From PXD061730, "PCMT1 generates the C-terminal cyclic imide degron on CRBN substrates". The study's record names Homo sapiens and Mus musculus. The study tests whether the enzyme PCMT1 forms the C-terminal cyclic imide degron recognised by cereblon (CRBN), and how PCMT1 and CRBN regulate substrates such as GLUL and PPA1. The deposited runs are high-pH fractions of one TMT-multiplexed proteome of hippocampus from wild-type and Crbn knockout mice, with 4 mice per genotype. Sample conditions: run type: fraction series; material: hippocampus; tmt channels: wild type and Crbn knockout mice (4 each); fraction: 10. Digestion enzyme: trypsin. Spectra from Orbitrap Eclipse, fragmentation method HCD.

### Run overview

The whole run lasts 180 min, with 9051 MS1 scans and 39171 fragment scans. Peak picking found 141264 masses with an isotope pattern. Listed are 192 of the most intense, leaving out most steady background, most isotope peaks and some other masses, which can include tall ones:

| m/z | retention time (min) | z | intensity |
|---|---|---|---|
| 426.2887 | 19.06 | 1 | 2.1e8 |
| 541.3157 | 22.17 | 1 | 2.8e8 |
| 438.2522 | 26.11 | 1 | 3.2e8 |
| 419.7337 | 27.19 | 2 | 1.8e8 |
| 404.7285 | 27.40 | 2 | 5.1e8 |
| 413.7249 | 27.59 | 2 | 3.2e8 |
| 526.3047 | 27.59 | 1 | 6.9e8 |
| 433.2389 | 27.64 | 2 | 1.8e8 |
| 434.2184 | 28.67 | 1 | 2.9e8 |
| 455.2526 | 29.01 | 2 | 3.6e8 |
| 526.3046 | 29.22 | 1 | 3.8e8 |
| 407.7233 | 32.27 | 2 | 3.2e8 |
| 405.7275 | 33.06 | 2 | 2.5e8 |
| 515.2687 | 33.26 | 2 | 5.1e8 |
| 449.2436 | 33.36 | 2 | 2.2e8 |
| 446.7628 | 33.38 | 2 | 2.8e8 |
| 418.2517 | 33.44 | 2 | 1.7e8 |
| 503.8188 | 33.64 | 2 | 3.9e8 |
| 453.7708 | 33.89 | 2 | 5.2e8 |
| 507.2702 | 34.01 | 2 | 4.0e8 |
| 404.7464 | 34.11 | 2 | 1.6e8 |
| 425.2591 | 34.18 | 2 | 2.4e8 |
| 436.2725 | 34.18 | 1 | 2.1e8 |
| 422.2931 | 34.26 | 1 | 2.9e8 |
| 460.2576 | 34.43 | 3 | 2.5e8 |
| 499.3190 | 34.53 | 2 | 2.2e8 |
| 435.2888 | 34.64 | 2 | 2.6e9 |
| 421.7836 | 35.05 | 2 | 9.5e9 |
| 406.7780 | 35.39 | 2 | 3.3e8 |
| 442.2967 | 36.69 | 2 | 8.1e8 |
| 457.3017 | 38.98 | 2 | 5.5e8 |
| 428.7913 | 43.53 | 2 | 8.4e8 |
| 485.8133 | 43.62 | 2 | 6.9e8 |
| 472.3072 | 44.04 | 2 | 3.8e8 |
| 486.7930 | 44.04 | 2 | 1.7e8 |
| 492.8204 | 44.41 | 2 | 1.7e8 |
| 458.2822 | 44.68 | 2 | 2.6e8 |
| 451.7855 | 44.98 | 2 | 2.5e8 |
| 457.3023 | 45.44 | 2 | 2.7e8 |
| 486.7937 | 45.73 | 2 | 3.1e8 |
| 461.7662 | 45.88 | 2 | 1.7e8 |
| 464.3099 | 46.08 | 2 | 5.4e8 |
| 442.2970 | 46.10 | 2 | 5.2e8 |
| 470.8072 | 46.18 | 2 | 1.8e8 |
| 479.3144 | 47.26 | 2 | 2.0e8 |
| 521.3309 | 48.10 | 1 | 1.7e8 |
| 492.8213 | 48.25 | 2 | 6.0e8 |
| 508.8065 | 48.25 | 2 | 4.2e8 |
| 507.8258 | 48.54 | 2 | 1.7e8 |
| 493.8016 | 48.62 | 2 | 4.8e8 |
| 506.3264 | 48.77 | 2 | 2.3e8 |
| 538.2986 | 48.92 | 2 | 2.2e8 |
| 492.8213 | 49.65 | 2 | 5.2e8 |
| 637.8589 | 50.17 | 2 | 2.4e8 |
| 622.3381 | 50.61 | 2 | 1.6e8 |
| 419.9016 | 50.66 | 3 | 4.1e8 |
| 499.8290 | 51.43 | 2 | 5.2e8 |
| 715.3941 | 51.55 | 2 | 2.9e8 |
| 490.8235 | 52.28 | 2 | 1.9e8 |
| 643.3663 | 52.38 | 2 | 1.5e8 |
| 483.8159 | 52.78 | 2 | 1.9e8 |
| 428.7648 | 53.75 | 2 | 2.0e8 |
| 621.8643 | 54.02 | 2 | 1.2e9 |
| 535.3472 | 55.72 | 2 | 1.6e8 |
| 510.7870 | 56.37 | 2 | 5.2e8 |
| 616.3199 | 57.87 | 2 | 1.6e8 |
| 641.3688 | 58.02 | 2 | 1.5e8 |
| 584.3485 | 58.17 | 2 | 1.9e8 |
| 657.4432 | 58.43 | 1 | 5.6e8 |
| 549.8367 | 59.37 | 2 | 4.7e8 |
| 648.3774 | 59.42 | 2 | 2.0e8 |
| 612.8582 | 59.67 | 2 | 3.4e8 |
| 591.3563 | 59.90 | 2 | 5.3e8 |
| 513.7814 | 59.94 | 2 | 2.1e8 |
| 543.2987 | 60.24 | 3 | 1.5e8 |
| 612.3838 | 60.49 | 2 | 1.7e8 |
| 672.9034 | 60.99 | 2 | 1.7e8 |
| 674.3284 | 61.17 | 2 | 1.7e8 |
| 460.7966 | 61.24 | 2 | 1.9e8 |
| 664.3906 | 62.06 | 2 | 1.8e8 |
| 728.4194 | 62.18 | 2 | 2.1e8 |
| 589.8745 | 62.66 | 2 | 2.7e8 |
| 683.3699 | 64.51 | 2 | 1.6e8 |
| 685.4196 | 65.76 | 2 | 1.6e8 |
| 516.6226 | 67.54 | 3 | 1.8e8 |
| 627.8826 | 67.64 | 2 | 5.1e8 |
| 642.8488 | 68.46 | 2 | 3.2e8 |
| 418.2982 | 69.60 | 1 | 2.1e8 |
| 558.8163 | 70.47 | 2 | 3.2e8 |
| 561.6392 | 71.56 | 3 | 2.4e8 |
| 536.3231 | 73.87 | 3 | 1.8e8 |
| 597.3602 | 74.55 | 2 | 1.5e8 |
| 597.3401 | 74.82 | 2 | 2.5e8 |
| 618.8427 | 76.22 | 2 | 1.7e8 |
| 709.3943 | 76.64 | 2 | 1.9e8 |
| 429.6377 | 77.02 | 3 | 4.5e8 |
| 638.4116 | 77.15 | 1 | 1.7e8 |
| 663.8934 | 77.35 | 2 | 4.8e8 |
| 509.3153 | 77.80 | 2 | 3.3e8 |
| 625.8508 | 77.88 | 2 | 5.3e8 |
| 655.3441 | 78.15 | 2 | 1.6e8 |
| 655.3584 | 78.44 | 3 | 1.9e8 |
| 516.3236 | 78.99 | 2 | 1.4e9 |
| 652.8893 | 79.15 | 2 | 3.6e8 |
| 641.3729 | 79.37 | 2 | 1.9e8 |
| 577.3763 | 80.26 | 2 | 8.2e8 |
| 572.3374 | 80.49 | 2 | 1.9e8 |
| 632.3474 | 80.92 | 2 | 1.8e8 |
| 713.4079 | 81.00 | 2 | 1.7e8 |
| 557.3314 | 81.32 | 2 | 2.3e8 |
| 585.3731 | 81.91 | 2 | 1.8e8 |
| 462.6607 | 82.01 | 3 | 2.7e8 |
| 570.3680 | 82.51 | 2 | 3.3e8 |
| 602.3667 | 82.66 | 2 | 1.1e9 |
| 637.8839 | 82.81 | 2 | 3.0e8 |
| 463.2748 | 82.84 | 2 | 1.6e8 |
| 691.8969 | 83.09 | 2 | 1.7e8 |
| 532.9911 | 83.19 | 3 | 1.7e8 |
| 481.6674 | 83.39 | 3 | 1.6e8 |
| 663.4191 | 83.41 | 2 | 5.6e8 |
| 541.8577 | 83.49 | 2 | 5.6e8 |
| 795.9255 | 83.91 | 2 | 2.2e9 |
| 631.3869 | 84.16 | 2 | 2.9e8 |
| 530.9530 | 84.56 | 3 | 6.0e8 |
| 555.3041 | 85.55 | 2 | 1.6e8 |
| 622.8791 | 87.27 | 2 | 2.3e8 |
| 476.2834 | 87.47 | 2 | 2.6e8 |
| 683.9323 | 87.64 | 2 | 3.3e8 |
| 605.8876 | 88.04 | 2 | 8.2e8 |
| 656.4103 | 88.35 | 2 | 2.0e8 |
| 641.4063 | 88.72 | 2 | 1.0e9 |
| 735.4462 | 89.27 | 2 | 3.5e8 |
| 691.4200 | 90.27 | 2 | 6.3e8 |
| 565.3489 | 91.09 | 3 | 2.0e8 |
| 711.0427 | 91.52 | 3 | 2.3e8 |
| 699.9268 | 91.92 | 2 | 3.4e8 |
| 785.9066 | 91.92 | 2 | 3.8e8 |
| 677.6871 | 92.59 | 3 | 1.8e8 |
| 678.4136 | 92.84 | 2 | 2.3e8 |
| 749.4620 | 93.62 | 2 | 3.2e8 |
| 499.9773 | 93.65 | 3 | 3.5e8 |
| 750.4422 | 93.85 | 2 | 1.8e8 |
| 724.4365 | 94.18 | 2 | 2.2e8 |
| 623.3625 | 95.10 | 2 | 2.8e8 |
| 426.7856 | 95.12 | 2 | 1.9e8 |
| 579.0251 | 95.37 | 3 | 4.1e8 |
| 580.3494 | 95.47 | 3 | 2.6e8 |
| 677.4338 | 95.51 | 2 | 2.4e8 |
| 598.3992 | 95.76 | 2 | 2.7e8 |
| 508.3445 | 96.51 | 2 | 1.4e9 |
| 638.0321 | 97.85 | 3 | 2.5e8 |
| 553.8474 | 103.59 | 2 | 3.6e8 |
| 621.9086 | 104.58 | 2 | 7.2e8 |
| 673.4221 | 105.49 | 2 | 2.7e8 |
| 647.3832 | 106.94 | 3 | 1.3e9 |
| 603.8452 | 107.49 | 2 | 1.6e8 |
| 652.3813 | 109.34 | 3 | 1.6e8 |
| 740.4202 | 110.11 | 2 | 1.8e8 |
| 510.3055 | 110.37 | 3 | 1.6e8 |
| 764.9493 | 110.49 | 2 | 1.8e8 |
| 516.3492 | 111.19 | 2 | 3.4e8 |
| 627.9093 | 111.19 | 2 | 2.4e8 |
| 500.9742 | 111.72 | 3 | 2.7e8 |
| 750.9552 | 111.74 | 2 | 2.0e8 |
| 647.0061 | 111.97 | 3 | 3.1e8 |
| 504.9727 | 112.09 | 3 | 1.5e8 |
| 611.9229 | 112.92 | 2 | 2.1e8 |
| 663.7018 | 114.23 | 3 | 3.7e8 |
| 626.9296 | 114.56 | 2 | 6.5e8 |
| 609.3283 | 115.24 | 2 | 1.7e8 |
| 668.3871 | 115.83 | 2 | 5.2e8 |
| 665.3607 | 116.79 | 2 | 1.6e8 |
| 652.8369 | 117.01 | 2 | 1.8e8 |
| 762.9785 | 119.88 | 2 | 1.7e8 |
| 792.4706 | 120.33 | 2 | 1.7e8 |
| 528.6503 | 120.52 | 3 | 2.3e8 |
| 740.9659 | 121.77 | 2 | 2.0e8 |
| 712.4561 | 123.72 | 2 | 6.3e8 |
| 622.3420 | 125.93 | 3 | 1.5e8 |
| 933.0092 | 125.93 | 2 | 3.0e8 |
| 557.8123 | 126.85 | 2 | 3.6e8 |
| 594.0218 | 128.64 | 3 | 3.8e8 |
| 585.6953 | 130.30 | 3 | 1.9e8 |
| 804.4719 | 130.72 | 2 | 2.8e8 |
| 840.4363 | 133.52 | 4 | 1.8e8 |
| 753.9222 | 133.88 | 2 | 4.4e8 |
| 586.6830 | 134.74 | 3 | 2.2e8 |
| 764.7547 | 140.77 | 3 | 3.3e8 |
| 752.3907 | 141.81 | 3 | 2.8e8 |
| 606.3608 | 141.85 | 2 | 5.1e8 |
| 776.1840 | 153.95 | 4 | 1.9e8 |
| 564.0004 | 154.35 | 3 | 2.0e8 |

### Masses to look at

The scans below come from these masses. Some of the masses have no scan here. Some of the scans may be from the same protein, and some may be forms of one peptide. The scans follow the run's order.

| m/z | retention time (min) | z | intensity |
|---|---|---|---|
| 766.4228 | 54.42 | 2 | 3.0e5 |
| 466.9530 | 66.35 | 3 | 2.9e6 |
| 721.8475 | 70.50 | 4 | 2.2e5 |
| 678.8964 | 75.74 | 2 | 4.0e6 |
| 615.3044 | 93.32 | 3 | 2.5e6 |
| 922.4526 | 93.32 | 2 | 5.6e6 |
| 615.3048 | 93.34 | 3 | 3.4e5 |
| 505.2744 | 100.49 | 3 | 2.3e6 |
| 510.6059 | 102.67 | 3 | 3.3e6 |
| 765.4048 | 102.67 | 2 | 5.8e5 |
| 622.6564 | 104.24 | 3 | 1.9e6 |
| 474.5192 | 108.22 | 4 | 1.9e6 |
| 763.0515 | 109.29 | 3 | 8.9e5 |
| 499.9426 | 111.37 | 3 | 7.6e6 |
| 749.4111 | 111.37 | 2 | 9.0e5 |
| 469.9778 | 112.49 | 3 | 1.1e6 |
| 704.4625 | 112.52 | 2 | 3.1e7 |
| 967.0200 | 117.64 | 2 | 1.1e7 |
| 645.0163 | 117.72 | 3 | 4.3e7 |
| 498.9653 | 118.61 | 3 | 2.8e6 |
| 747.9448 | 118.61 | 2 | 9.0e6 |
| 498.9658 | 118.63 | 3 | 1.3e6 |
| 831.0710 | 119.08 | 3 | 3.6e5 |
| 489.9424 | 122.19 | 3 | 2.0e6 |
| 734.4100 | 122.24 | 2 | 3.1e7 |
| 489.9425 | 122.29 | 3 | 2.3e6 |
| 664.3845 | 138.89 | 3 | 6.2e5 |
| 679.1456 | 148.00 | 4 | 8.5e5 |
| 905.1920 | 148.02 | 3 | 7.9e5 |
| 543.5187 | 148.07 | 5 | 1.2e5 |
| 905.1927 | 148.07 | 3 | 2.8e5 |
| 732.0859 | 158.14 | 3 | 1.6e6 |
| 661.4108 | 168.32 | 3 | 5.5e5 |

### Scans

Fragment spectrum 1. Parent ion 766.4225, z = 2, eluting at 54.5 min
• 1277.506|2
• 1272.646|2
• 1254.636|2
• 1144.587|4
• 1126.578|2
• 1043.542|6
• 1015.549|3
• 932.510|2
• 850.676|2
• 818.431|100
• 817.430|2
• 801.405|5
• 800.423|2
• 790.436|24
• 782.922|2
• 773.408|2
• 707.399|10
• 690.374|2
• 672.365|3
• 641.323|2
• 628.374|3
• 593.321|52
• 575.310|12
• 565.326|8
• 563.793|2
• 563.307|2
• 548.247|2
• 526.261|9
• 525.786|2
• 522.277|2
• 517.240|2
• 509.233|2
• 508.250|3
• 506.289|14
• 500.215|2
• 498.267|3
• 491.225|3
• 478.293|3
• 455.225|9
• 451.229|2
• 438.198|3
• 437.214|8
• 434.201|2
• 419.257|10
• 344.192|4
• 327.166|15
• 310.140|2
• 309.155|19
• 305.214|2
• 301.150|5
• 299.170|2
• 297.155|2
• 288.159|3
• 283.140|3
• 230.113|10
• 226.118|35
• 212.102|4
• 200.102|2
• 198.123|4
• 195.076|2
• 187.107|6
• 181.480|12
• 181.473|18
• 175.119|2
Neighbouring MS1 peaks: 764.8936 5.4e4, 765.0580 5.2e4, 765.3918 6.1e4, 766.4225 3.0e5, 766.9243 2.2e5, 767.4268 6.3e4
Ion assignments: none made
Plausible peptides: none found

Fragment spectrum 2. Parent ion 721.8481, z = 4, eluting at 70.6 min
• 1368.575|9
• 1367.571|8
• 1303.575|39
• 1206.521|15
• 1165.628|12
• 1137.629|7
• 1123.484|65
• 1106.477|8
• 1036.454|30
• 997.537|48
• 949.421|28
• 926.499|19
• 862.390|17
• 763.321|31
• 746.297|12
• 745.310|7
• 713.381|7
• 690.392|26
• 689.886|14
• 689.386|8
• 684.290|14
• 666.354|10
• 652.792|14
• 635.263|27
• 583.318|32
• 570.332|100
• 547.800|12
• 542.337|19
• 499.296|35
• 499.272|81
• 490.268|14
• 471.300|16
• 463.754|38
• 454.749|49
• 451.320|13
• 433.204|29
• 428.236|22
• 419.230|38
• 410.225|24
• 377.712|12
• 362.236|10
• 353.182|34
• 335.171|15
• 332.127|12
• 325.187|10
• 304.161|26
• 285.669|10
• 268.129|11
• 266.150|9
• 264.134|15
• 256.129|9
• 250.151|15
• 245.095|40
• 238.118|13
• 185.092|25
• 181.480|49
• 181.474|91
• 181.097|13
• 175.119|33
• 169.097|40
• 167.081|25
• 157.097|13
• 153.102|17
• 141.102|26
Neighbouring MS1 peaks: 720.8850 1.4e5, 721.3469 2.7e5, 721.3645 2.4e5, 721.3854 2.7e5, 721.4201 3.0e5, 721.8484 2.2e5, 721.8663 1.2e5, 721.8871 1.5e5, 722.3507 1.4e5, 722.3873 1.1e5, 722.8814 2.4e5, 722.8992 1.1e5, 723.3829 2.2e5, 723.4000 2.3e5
Ion assignments:
ion	m/z
y1 +R	175.119
y2 +E	304.161
y3 +E	433.204
y5 +SD	635.263
y6 +Q	763.321
y7 +V	862.390
y8 +S	949.421
y9 +S	1036.454
y10 +S	1123.484
y12 +PM[Oxidation]	1367.571
y12++	684.290
b1 +[TMTpro]-G	362.236
b2 +H	499.296
b2++	250.151
b3 +A	570.332
b3++	285.669
b5++ +PS	377.712
b6++ +T	428.236
b7 +A	926.499
b7++	463.754
b8 +A	997.537
b8++	499.272
b9++ +P	547.800
b10 +A	1165.628
b10++	583.318
y6-H2O	745.310
y6-NH3	746.297
y11-CH4SO	1206.521
y12-CH4SO	1303.575
b4-H2O++	325.187
b6-H2O++	419.230
b7-H2O++	454.749
b8-H2O++	490.268
b12-H2O++	666.354
a2	471.300
a3	542.337
a10	1137.629
internal AP-CO	141.102
internal PS-CO	157.097
internal PS-H2O	167.081
internal AP	169.097
internal PS	185.092
internal APS-H2O	238.118
internal PM[Oxidation]	245.095
internal APS	256.129
internal PAP	266.150
internal PM[Oxidation]S	332.127
internal PAPS	353.182
y12 isotope	1368.575
Plausible peptides:
1. [TMTpro]-GHAPSTAAPAPSPAPM[Oxidation]SSSVQSDEER: 0.99
Protein: Transmembrane protein 163 (Tmem163, Q8C996)

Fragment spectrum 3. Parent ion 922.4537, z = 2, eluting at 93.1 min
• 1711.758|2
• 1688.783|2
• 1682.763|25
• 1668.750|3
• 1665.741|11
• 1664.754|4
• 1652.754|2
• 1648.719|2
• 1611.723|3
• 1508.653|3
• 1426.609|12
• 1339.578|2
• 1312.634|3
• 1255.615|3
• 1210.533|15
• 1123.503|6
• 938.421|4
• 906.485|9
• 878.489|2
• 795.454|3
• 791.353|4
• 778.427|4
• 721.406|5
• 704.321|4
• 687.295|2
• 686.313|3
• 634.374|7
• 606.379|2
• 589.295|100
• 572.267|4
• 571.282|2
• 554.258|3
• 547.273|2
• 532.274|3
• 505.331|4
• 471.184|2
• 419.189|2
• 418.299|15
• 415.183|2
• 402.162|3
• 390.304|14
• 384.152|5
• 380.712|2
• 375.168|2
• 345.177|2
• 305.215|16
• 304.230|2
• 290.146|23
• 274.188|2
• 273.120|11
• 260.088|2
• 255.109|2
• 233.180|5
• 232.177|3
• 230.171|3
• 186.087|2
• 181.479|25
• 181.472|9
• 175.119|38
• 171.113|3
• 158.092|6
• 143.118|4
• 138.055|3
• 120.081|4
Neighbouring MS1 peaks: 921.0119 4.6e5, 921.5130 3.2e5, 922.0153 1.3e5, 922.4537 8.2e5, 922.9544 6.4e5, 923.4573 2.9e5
Ion assignments:
ion	m/z
y1 +R	175.119
y2 +D	290.146
y3 +E	419.189
y4 +L	532.274
y5 +G	589.295
y6 +D	704.321
y7 +S	791.353
y8 +F	938.421
y10 +GQ	1123.503
y11 +S	1210.533
y12 +E	1339.578
y13 +S	1426.609
b1 +[TMTpro]-I	418.299
b2 +S	505.331
b3 +E	634.374
b4 +S	721.406
b5 +G	778.427
b6 +Q	906.485
b9 +FSD	1255.615
b10 +G	1312.634
y1-NH3	158.092
y2-NH3	273.120
y3-NH3	402.162
y5-H2O	571.282
y5-NH3	572.267
y6-H2O	686.313
y6-NH3	687.295
b13-NH3	1652.754
a1	390.304
a3	606.379
a6	878.489
internal GL-CO	143.118
internal GL	171.113
internal GQ	186.087
internal SDG	260.088
internal DGLE	415.183
imm F	120.081
whole tag	305.215
Plausible peptides:
1. [TMTpro]-ISESGQFSDGLEDR: 0.99
Protein: Transmembrane protein 163 (Tmem163, Q8C996)

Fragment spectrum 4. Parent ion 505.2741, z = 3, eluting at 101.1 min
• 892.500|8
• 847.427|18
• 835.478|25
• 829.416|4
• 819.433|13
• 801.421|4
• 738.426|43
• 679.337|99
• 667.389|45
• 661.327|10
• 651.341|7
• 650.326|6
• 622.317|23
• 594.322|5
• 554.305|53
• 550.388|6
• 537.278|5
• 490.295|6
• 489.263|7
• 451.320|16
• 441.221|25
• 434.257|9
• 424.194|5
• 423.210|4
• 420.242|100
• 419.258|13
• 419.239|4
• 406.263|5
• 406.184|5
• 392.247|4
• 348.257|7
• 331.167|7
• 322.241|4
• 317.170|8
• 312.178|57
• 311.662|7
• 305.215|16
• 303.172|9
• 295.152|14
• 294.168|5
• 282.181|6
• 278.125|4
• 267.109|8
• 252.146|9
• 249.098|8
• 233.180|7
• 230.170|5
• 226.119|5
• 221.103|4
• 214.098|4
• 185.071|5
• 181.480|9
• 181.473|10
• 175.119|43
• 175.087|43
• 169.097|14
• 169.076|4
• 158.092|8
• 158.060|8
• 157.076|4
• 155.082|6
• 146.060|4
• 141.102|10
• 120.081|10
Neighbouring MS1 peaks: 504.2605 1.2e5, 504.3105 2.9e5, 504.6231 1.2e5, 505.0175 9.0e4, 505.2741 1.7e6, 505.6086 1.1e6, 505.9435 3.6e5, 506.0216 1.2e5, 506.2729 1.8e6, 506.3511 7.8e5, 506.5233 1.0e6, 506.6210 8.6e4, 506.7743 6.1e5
Ion assignments:
ion	m/z
y1 +R	175.119
y2 +H	312.178
y3 +E	441.221
y4 +L	554.305
y5 +L	667.389
y6 +A	738.426
y7 +P	835.478
y8 +G	892.500
b1 +[TMTpro]-D	420.242
b2 +W[Oxidation]	622.317
b3 +G	679.337
b5 +PA	847.427
y1-NH3	158.092
y2-H2O	294.168
y2-NH3	295.152
y3-H2O	423.210
y3-NH3	424.194
y4-NH3	537.278
b3-H2O	661.327
b5-H2O	829.416
a1	392.247
a2	594.322
a3	651.341
a5	819.433
internal PA-CO	141.102
internal GP	155.082
internal PA	169.097
internal GPA	226.119
internal EH-H2O	249.098
internal EH	267.109
internal PAL	282.181
whole tag	305.215
Plausible peptides:
1. [TMTpro]-DW[Oxidation]GPALLEHR: 0.90
Protein: Sodium- and chloride-dependent glycine transporter 1 (Slc6a9, P28571)

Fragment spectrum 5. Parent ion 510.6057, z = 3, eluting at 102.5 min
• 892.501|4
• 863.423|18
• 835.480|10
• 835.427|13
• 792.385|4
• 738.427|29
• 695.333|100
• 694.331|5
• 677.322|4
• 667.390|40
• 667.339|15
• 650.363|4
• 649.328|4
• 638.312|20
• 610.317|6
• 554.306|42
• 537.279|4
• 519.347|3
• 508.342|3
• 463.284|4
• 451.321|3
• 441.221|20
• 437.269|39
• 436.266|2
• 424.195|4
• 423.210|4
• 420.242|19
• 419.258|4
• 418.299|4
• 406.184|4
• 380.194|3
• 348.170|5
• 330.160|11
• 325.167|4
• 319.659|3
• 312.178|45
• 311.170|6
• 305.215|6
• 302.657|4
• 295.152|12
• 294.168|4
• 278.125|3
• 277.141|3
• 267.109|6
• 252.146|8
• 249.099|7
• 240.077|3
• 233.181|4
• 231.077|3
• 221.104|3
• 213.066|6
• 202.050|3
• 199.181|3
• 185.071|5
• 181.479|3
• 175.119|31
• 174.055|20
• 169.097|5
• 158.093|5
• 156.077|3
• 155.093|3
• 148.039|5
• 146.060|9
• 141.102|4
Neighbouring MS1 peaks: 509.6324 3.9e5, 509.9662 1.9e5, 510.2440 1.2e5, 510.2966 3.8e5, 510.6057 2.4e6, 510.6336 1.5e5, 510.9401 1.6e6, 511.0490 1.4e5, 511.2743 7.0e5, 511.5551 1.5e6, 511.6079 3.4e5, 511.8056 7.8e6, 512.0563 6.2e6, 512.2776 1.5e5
Relative to scan 4, this peptide measures about 15.99 Da heavier. Recurring here: that scan's y1, y2, y3, y4, y5, y6, y7 and y8. Moved by the same mass: scan 4's b2 to 638.312, b3 to 695.333, b5 to 863.423.
Ion assignments:
ion	m/z
y1 +R	175.119
y2 +H	312.178
y3 +E	441.221
y4 +L	554.306
y5 +L	667.390
y6 +A	738.427
y7 +P	835.480
y8 +G	892.501
b1 +[TMTpro]-D	420.242
b2 +W[Dioxidation]	638.312
b3 +G	695.333
b4 +P	792.385
b5 +A	863.423
y1-NH3	158.093
y2-H2O	294.168
y2-NH3	295.152
y3-H2O	423.210
y3-NH3	424.195
y4-NH3	537.279
y5-NH3	650.363
b3-H2O	677.322
a2	610.317
a3	667.339
a5	835.427
internal PA-CO	141.102
internal PA	169.097
internal EH-H2O	249.099
internal EH	267.109
internal LEH	380.194
whole tag	305.215
Plausible peptides:
1. [TMTpro]-DW[Dioxidation]GPALLEHR: 0.90
Protein: Sodium- and chloride-dependent glycine transporter 1 (Slc6a9, P28571)

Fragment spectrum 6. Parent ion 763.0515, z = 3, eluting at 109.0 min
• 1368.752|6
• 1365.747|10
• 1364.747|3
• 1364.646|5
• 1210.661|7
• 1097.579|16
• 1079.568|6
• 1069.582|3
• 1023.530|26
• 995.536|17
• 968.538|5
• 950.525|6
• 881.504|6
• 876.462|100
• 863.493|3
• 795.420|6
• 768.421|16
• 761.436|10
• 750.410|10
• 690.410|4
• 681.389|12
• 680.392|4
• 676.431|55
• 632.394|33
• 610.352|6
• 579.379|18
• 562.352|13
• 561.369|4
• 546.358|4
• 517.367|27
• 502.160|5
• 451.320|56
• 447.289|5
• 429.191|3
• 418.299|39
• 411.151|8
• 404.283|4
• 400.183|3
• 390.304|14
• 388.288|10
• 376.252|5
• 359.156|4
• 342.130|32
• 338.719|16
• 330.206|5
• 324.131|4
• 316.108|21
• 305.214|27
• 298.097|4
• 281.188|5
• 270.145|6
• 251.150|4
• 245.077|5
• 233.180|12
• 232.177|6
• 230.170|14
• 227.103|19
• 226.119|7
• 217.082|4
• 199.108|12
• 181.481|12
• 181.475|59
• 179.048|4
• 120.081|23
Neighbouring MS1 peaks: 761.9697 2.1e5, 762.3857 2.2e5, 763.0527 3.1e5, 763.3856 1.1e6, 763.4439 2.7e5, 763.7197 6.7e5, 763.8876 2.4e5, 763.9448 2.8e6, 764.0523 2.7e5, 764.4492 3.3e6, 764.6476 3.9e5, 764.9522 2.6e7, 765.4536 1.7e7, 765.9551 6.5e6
Ion assignments:
ion	m/z
y1 +K[TMTpro]	451.320
y2 +Q	579.379
y3 +P	676.431
y3++	338.719
b1 +[TMTpro]-L	418.299
b2 +V	517.367
b3 +D	632.394
b4 +E	761.436
b5 +D	876.462
b6 +F	1023.530
b9 +PED	1364.646
y2-H2O	561.369
y2-NH3	562.352
y3-NH3++	330.206
a1	390.304
a6	995.536
internal PE-CO	199.108
internal DE-CO	217.082
internal PQ	226.119
internal PE	227.103
internal DE	245.077
internal PED	342.130
internal PEDC[Carbamidomethyl]	502.160
imm F	120.081
whole tag	305.214
Plausible peptides:
1. [TMTpro]-LVDEDFPEDC[Carbamidomethyl]SPQK[TMTpro]: 0.99
Protein: RAB7A-interacting MON1-CCZ1 complex subunit 1 (Rimoc1, Q8BR90)

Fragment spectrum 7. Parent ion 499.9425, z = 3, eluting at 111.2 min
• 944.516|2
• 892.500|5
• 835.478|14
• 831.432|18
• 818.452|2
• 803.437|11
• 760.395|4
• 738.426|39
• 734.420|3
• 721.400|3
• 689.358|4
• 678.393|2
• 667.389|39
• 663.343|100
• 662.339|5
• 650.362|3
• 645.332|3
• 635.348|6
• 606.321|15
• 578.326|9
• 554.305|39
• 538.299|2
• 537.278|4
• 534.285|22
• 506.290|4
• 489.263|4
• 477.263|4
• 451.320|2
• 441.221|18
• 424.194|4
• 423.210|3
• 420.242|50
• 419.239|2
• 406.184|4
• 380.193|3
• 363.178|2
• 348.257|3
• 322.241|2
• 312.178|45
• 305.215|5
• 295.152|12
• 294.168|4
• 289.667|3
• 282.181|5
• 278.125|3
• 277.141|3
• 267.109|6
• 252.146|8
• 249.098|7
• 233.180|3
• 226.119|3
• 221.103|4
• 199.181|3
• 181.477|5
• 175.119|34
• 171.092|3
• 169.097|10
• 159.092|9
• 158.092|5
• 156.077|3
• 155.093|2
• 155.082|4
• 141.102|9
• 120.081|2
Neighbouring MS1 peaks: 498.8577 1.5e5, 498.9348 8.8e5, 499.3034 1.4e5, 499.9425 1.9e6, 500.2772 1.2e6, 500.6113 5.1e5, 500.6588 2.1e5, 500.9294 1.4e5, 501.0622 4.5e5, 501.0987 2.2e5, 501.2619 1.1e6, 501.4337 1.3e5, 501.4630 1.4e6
Relative to scan 4, this peptide measures about 15.99 Da lighter. The peaks in common include scan 4's y1, y2, y3, y4, y5, y6, y7 and y8. Shifted by that mass: that scan's b2 to 606.321, b3 to 663.343, b5 to 831.432.
Ion assignments:
ion	m/z
y1 +R	175.119
y2 +H	312.178
y3 +E	441.221
y4 +L	554.305
y5 +L	667.389
y6 +A	738.426
y7 +P	835.478
y8 +G	892.500
b1 +[TMTpro]-D	420.242
b2 +W	606.321
b3 +G	663.343
b4 +P	760.395
b5 +A	831.432
b6 +L	944.516
y1-NH3	158.092
y2-H2O	294.168
y2-NH3	295.152
y3-H2O	423.210
y3-NH3	424.194
y4-NH3	537.278
y5-NH3	650.362
y6-NH3	721.400
y7-NH3	818.452
b3-H2O	645.332
a2	578.326
a3	635.348
a5	803.437
internal PA-CO	141.102
internal GP	155.082
internal PA	169.097
internal GPA	226.119
internal EH-H2O	249.098
internal EH	267.109
internal PAL	282.181
internal LEH	380.193
imm W	159.092
whole tag	305.215
Plausible peptides:
1. [TMTpro]-DWGPALLEHR: 0.99
Protein: Sodium- and chloride-dependent glycine transporter 1 (Slc6a9, P28571)

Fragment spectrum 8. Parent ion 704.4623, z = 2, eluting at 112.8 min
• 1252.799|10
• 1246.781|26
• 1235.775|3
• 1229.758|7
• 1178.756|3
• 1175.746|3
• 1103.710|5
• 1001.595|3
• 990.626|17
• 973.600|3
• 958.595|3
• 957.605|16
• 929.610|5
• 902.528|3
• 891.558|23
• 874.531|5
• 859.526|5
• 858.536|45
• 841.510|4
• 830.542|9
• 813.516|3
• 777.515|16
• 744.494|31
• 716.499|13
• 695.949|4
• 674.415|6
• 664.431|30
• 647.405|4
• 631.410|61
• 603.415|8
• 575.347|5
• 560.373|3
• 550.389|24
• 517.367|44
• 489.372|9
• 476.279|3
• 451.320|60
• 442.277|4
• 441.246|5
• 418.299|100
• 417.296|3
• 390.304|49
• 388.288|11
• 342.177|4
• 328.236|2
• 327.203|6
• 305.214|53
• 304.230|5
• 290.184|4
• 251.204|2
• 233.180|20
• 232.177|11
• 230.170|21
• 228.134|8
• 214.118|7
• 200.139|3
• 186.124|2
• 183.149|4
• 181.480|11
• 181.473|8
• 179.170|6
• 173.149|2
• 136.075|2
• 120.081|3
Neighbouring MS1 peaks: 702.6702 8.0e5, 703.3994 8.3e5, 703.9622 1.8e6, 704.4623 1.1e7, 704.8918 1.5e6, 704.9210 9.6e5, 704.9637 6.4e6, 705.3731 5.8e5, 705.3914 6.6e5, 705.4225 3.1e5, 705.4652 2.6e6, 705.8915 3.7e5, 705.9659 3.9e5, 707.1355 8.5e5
Ion assignments:
ion	m/z
y1 +K[TMTpro]	451.320
y2 +V	550.389
y3 +N	664.431
y4 +L	777.515
y5 +N	891.558
y6 +V	990.626
b1 +[TMTpro]-L	418.299
b2 +V	517.367
b3 +N	631.410
b4 +L	744.494
b5 +N	858.536
b6 +V	957.605
y3-NH3	647.405
y5-NH3	874.531
y6-NH3	973.600
b5-NH3	841.510
a1	390.304
a2	489.372
a3	603.415
a4	716.499
a5	830.542
a6	929.610
prec-NH3++	695.949
internal VN-CO	186.124
internal NL-CO	200.139
internal VN	214.118
internal NL	228.134
internal VNL	327.203
internal NLN	342.177
internal VNLN	441.246
whole tag	305.214
Plausible peptides:
1. [TMTpro]-LVNLNVK[TMTpro]: 0.95
Protein: Polypyrimidine tract-binding protein 2 (Ptbp2, Q91Z31) (or a close relative)

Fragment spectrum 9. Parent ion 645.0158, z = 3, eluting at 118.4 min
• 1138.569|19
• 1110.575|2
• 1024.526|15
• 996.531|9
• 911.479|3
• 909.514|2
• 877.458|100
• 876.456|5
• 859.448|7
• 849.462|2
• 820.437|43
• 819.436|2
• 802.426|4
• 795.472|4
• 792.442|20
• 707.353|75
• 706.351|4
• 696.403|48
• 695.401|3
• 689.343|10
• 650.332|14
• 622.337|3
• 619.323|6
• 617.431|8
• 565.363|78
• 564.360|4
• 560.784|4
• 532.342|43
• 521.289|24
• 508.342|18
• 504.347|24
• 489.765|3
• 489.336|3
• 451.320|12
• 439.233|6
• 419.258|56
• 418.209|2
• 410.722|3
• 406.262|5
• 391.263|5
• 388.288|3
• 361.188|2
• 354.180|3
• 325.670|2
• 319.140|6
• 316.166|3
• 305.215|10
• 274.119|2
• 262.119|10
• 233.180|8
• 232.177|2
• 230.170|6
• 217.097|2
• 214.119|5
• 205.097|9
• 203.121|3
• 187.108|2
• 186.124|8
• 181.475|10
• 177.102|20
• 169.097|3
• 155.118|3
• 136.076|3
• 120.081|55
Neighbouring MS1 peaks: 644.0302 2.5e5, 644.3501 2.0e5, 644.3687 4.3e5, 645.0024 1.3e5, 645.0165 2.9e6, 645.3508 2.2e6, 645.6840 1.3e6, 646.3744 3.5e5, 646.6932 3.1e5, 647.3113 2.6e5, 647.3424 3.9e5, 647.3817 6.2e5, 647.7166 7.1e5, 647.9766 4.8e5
Ion assignments:
ion	m/z
y1 +K[TMTpro]	451.320
y2 +G	508.342
y3 +G	565.363
y4 +M	696.403
y5 +V	795.472
y6 +N	909.514
b1 +[TMTpro]-T	406.262
b2 +D	521.289
b3 +E	650.332
b4 +G	707.353
b5 +L	820.437
b6 +G	877.458
b7 +F	1024.526
b8 +N	1138.569
b4-H2O	689.343
b5-H2O	802.426
b6-H2O	859.448
a3	622.337
a5	792.442
a6	849.462
a7	996.531
a8	1110.575
internal GF-CO	177.102
internal NV-CO	186.124
internal GF	205.097
internal NV	214.119
internal FN	262.119
internal GFN	319.140
internal FNV	361.188
internal GFNV	418.209
imm F	120.081
whole tag	305.215
Plausible peptides:
1. [TMTpro]-TDEGLGFNVMGGK[TMTpro]: 0.99
Protein: Protein lin-7 homolog A (Lin7a, Q8JZS0)

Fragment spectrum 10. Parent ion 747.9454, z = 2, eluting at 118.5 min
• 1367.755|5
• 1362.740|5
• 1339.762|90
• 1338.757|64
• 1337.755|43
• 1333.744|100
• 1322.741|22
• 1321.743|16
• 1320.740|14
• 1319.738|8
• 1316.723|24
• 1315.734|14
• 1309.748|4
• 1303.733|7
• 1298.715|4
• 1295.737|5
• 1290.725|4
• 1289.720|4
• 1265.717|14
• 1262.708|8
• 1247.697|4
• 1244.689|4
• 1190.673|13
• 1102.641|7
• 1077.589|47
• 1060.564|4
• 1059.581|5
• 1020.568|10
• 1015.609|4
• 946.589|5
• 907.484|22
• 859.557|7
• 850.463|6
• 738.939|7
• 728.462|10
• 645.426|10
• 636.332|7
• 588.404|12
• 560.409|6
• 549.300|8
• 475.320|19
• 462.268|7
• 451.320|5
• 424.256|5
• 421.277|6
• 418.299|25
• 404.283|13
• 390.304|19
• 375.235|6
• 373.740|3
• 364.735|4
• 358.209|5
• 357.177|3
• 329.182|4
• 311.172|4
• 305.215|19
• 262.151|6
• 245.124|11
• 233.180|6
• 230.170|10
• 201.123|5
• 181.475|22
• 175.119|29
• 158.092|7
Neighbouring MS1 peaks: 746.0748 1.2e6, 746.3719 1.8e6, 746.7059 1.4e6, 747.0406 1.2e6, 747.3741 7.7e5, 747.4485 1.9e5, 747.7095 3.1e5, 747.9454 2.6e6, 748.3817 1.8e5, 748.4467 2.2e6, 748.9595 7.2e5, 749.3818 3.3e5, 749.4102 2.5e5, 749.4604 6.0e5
Ion assignments:
ion	m/z
y1 +R	175.119
y2 +S	262.151
y3 +L	375.235
y4 +S	462.268
y5 +S	549.300
y6 +S	636.332
y8 +TL	850.463
y9 +G	907.484
y10 +L	1020.568
y11 +G	1077.589
b1 +[TMTpro]-L	418.299
b2 +G	475.320
b3 +L	588.404
b4 +G	645.426
b6 +TL	859.557
b7 +S	946.589
y1-NH3	158.092
y2-NH3	245.124
y3-NH3	358.209
y11-H2O	1059.581
y11-NH3	1060.564
b5-H2O	728.462
b8-H2O	1015.609
b9-H2O	1102.641
a1	390.304
a3	560.409
prec-H2O++	738.939
internal GLGT	329.182
whole tag	305.215
Plausible peptides:
1. [TMTpro]-LGLGTLSSSLSR: 0.99
Protein: Myotubularin-related protein 5 (Sbf1, Q6ZPE2)

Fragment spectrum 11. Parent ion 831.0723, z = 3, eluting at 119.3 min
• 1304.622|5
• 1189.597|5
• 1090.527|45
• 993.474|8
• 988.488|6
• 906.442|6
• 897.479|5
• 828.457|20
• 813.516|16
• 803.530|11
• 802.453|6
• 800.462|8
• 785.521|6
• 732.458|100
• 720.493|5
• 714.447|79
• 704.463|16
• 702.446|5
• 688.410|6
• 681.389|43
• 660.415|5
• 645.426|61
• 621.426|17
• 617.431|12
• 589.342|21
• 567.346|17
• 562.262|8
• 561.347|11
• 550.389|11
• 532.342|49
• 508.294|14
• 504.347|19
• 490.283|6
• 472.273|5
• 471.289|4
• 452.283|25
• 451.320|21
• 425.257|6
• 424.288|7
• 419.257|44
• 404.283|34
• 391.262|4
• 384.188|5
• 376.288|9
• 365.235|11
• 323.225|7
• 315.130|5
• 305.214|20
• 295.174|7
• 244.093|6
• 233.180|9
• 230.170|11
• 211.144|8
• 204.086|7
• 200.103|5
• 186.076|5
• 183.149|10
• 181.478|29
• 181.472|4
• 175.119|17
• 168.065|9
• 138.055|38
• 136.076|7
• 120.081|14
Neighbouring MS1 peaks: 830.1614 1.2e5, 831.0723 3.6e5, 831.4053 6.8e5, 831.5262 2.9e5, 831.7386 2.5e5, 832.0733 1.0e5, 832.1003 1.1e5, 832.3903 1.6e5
Ion assignments:
ion	m/z
y1 +R	175.119
y7	906.442
y8 +S	993.474
y9 +P	1090.527
y10 +V	1189.597
y11 +D	1304.622
b1 +[TMTpro]-V	404.283
b2 +Y	567.346
b3 +N	681.389
b4 +F	828.457
b5 +C[Carbamidomethyl]	988.488
y4-NH3	562.262
a1	376.288
a4	800.462
internal AQD	315.130
internal PSAQ	384.188
imm F	120.081
imm Y	136.076
whole tag	305.214
Plausible peptides:
1. [TMTpro]-VYNFC[Carbamidomethyl]AQDVPSAQQW[Trp->Kynurenin]VDR: 0.85
2. none of these: 0.15
Protein: Myotubularin-related protein 5 (Sbf1, Q6ZPE2)

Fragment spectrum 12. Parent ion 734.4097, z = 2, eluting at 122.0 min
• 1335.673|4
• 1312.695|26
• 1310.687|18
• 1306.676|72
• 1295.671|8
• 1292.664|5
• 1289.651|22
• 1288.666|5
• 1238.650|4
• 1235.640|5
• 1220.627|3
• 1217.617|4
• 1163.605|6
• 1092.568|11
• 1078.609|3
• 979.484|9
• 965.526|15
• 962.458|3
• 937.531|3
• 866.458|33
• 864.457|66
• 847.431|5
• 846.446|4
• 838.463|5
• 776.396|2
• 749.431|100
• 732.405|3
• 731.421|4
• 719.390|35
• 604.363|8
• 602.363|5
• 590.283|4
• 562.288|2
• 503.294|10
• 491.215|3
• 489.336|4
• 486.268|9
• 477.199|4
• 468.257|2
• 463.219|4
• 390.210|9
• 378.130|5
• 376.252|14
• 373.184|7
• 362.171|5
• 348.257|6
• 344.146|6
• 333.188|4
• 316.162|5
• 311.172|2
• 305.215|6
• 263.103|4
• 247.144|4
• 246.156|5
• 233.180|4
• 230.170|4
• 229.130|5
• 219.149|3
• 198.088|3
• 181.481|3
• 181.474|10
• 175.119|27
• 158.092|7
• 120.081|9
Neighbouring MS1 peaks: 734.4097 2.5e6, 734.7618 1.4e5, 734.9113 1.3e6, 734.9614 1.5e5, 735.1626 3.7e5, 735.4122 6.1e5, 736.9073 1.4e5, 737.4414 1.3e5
Ion assignments:
ion	m/z
y1 +R	175.119
y2 +A	246.156
y3 +S	333.188
y4 +G	390.210
y5 +L	503.294
y6 +V	602.363
y7 +F	749.431
y8 +D	864.457
y9 +D	979.484
y10 +L	1092.568
b1 +[TMTpro]-A	376.252
b2 +L	489.336
b3 +D	604.363
b4 +D	719.390
b5 +F	866.458
b6 +V	965.526
b7 +L	1078.609
y1-NH3	158.092
y2-NH3	229.130
y3-NH3	316.162
y4-NH3	373.184
y5-NH3	486.268
y7-H2O	731.421
y7-NH3	732.405
y8-H2O	846.446
y8-NH3	847.431
y9-NH3	962.458
a1	348.257
a5	838.463
a6	937.531
internal FV-CO	219.149
internal FV	247.144
internal DF	263.103
internal LDD	344.146
internal DFV	362.171
internal DDF	378.130
internal DDFV	477.199
internal LDDF	491.215
imm F	120.081
whole tag	305.215
Plausible peptides:
1. [TMTpro]-ALDDFVLGSAR: 0.99
Protein: PRA1 family protein 2 (Praf2, Q9JIG8)

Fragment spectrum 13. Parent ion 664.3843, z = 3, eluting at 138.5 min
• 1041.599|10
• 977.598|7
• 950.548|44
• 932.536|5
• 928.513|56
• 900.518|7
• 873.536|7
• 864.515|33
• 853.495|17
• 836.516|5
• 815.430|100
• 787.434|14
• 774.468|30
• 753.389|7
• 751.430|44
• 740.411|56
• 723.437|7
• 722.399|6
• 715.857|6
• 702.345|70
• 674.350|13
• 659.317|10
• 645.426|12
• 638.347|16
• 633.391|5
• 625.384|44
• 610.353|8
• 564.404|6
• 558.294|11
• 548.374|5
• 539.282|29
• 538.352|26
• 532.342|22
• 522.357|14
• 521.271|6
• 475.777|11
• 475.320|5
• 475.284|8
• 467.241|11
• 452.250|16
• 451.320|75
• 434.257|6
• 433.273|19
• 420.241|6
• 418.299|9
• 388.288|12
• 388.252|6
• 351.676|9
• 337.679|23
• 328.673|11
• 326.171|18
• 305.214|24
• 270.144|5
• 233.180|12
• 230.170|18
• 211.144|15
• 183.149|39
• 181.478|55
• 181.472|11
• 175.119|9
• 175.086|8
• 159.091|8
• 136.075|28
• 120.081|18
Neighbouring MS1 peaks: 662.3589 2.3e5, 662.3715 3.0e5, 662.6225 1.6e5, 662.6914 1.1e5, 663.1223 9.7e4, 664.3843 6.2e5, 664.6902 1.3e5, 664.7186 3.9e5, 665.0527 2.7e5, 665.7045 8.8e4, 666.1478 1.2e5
Ion assignments:
ion	m/z
y1 +K[TMTpro]	451.320
y2 +S	538.352
y3 +S	625.384
y4 +D	740.411
y5 +L	853.495
y6 +P	950.548
y6++	475.777
b1 +[TMTpro]-M[Oxidation]	452.250
b2 +S	539.282
b3 +Y	702.345
b4 +L	815.430
b5 +L	928.513
b6 +L	1041.599
y4-H2O	722.399
y6-H2O	932.536
b2-CH4SO	475.284
b2-H2O	521.271
b3-CH4SO	638.347
b4-CH4SO	751.430
b5-CH4SO	864.515
b6-CH4SO	977.598
a3	674.350
a4	787.434
a5	900.518
internal LP-CO	183.149
internal LP	211.144
internal PLD	326.171
imm Y	136.075
whole tag	305.214
Plausible peptides:
1. [TMTpro]-M[Oxidation]SYLLLPLDSSK[TMTpro]: 0.99
Protein: Myotubularin-related protein 5 (Sbf1, Q6ZPE2)

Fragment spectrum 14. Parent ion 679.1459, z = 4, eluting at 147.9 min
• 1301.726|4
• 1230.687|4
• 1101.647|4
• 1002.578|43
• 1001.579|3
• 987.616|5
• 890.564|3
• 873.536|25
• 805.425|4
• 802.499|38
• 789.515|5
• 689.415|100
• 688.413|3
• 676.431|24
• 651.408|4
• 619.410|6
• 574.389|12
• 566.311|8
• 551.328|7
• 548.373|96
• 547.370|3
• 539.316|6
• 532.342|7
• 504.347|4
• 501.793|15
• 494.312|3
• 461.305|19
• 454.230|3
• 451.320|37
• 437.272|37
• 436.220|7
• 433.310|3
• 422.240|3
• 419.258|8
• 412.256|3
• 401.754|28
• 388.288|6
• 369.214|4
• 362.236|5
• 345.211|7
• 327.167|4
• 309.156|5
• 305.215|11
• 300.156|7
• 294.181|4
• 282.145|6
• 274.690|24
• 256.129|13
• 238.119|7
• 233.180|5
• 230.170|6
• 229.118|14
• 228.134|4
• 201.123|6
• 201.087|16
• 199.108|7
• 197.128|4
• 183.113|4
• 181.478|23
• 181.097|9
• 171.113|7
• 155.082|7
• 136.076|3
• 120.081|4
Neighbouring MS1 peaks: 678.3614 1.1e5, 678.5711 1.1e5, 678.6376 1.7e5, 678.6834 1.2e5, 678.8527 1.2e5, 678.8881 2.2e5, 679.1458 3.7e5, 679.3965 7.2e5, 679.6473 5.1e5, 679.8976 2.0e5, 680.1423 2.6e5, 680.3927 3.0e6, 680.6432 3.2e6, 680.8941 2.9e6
Ion assignments:
ion	m/z
y1 +K[TMTpro]	451.320
y2 +P	548.373
y2++	274.690
y3 +A	619.410
y4 +G	676.431
y5 +I	789.515
y6 +T	890.564
y7 +P	987.616
y7++	494.312
b1 +[TMTpro]-G	362.236
b2 +V	461.305
b3 +I	574.389
b4 +D	689.415
b5 +L	802.499
b6 +A	873.536
b7 +E	1002.578
b8 +V	1101.647
b9 +E	1230.687
b10 +A	1301.726
y6-NH3++	437.272
a2	433.310
internal PG	155.082
internal AV	171.113
internal TP-H2O	181.097
internal TP	199.108
internal AE	201.087
internal ID-CO	201.123
internal ID	229.118
internal PGT-H2O	238.119
internal PGT	256.129
internal DLA	300.156
internal APGT	327.167
internal PTIG	369.214
internal PGTPT	454.230
whole tag	305.215
Plausible peptides:
1. [TMTpro]-GVIDLAEVEAVAPGTPTIGAPK[TMTpro]: 0.99
Protein: Myotubularin-related protein 5 (Sbf1, Q6ZPE2)

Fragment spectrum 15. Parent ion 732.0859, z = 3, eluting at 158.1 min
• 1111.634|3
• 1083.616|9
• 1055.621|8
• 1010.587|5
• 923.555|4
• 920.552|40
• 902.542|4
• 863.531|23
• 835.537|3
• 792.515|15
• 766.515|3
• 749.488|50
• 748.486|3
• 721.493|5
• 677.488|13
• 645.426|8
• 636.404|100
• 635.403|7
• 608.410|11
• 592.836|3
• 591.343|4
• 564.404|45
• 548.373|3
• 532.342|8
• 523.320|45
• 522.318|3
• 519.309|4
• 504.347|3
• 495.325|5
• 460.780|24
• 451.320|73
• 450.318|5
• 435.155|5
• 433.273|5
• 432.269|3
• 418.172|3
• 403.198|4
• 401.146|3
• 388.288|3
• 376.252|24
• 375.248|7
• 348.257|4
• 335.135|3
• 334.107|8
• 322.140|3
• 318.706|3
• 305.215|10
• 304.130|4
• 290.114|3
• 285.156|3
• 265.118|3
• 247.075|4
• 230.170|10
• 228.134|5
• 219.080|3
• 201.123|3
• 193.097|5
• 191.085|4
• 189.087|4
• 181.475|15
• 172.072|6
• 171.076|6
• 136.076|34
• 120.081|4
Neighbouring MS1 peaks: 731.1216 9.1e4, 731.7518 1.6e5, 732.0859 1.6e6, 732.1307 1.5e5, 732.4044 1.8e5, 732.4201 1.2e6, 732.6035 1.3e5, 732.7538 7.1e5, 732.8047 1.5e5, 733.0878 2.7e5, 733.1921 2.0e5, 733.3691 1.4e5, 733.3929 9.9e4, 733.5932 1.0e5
Ion assignments:
ion	m/z
y1 +K[TMTpro]	451.320
y2 +L	564.404
y3 +L	677.488
y4 +D	792.515
y5 +M	923.555
y6 +S	1010.587
y7 +T	1111.634
b1 +[TMTpro]-A	376.252
b2 +F	523.320
b3 +L	636.404
b4 +I	749.488
b5 +N	863.531
b6 +G	920.552
b7 +Y	1083.616
b6-H2O	902.542
a1	348.257
a2	495.325
a3	608.410
a4	721.493
a5	835.537
a7	1055.621
internal TS-H2O	171.076
internal NG	172.072
internal TS	189.087
internal SM-CO	191.085
internal SM	219.080
internal IN	228.134
internal MD	247.075
internal YT	265.118
internal ING	285.156
internal GYT-H2O	304.130
internal GYT	322.140
internal SMD	334.107
internal NGY	335.135
internal TSMD	435.155
imm F	120.081
imm Y	136.076
whole tag	305.215
Plausible peptides:
1. [TMTpro]-AFLINGYTSMDLLK[TMTpro]: 0.99
Protein: Ankyrin repeat and sterile alpha motif domain-containing protein 1B (Anks1b, Q8BIZ1)

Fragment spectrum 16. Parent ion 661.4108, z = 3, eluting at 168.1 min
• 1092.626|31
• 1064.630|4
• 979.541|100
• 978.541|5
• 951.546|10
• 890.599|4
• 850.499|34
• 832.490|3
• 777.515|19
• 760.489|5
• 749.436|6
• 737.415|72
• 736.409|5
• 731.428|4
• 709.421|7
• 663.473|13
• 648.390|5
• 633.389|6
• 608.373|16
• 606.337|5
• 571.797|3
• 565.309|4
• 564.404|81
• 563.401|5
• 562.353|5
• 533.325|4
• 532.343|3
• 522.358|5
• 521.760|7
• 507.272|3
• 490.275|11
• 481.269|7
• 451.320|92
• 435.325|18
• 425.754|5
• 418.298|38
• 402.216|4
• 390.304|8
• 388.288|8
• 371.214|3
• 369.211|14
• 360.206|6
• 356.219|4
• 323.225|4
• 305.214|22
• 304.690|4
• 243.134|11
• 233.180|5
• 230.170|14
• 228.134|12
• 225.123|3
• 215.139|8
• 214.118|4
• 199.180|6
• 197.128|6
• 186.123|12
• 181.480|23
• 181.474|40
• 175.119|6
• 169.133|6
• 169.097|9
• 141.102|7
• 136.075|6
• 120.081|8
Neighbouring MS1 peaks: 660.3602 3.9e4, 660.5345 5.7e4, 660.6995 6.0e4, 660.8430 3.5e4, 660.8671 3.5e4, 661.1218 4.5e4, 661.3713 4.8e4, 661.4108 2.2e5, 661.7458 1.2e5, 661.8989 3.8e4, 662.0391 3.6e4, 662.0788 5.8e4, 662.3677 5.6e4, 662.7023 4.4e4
Ion assignments:
ion	m/z
y1 +K[TMTpro]	451.320
y2 +L	564.404
y3 +V	663.473
y4 +N	777.515
y5 +I	890.599
b1 +[TMTpro]-I	418.298
b2 +W[Trp->Kynurenin]	608.373
b3 +E	737.415
b4 +L	850.499
b5 +E	979.541
b6 +L	1092.626
y4-NH3	760.489
b4-H2O	832.490
a1	390.304
a3	709.421
a5	951.546
a6	1064.630
internal NV-CO	186.123
internal NV	214.118
internal EL-CO	215.139
internal EL-H2O	225.123
internal IN	228.134
internal EL	243.134
internal LEL	356.219
whole tag	305.214
Plausible peptides:
1. [TMTpro]-IW[Trp->Kynurenin]ELELINVLK[TMTpro]: 0.90
Protein: Ankyrin repeat and sterile alpha motif domain-containing protein 1B (Anks1b, Q8BIZ1)

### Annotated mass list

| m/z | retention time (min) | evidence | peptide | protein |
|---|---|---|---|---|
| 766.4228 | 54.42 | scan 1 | unlabelled | - |
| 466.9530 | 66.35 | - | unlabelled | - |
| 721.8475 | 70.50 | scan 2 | [TMTpro]-GHAPSTAAPAPSPAPM[Oxidation]SSSVQSDEER | Tmem163 |
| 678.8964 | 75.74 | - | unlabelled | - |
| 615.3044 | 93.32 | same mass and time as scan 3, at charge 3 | [TMTpro]-ISESGQFSDGLEDR | Tmem163 |
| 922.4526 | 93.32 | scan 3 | [TMTpro]-ISESGQFSDGLEDR | Tmem163 |
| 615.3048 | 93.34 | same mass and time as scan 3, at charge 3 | [TMTpro]-ISESGQFSDGLEDR | Tmem163 |
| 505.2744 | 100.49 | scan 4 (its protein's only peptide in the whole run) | [TMTpro]-DW[Oxidation]GPALLEHR | Slc6a9 (rests on one peptide) |
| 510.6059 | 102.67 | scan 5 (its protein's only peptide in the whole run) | [TMTpro]-DW[Dioxidation]GPALLEHR | Slc6a9 (rests on one peptide) |
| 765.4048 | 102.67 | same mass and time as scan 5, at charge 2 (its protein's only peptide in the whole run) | [TMTpro]-DW[Dioxidation]GPALLEHR | Slc6a9 (rests on one peptide) |
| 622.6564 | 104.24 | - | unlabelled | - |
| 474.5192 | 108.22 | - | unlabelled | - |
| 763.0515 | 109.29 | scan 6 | [TMTpro]-LVDEDFPEDC[Carbamidomethyl]SPQK[TMTpro] | Rimoc1 |
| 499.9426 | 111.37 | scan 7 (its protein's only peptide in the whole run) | [TMTpro]-DWGPALLEHR | Slc6a9 (rests on one peptide) |
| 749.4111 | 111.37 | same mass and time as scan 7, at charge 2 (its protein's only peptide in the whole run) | [TMTpro]-DWGPALLEHR | Slc6a9 (rests on one peptide) |
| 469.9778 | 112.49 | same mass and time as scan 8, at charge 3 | [TMTpro]-LVNLNVK[TMTpro] | Ptbp2 (or a close relative) |
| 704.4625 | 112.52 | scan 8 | [TMTpro]-LVNLNVK[TMTpro] | Ptbp2 (or a close relative) |
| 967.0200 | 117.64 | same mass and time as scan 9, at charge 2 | [TMTpro]-TDEGLGFNVMGGK[TMTpro] | Lin7a |
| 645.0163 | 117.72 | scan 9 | [TMTpro]-TDEGLGFNVMGGK[TMTpro] | Lin7a |
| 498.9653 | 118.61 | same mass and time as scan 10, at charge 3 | [TMTpro]-LGLGTLSSSLSR | Sbf1 |
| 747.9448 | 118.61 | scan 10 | [TMTpro]-LGLGTLSSSLSR | Sbf1 |
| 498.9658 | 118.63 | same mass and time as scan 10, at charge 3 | [TMTpro]-LGLGTLSSSLSR | Sbf1 |
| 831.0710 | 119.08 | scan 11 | [TMTpro]-VYNFC[Carbamidomethyl]AQDVPSAQQW[Trp->Kynurenin]VDR | Sbf1 |
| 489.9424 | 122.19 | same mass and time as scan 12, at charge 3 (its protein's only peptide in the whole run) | [TMTpro]-ALDDFVLGSAR | Praf2 (rests on one peptide) |
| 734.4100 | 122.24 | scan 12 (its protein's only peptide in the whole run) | [TMTpro]-ALDDFVLGSAR | Praf2 (rests on one peptide) |
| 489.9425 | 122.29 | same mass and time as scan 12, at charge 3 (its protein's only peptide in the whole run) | [TMTpro]-ALDDFVLGSAR | Praf2 (rests on one peptide) |
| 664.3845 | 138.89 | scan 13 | [TMTpro]-M[Oxidation]SYLLLPLDSSK[TMTpro] | Sbf1 |
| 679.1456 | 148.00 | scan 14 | [TMTpro]-GVIDLAEVEAVAPGTPTIGAPK[TMTpro] | Sbf1 |
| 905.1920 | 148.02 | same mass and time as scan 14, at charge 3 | [TMTpro]-GVIDLAEVEAVAPGTPTIGAPK[TMTpro] | Sbf1 |
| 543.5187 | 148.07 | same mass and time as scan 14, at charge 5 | [TMTpro]-GVIDLAEVEAVAPGTPTIGAPK[TMTpro] | Sbf1 |
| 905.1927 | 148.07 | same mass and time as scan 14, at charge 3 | [TMTpro]-GVIDLAEVEAVAPGTPTIGAPK[TMTpro] | Sbf1 |
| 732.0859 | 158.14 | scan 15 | [TMTpro]-AFLINGYTSMDLLK[TMTpro] | Anks1b |
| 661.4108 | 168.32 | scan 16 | [TMTpro]-IW[Trp->Kynurenin]ELELINVLK[TMTpro] | Anks1b |

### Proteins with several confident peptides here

- Scans 2 and 3: 2 peptides of Transmembrane protein 163 (Tmem163, Q8C996). These scans cover residues 24-49 and 53-66 of its 288 residues.
- Scans 10, 11, 13 and 14: 4 peptides of Myotubularin-related protein 5 (Sbf1, Q6ZPE2). These scans cover residues 764-775, 1133-1144, 1805-1826 and 1842-1859 of its 1867 residues.
- Scans 15 and 16: 2 peptides of Ankyrin repeat and sterile alpha motif domain-containing protein 1B (Anks1b, Q8BIZ1). These scans cover residues 903-916 and 918-928 of its 1259 residues.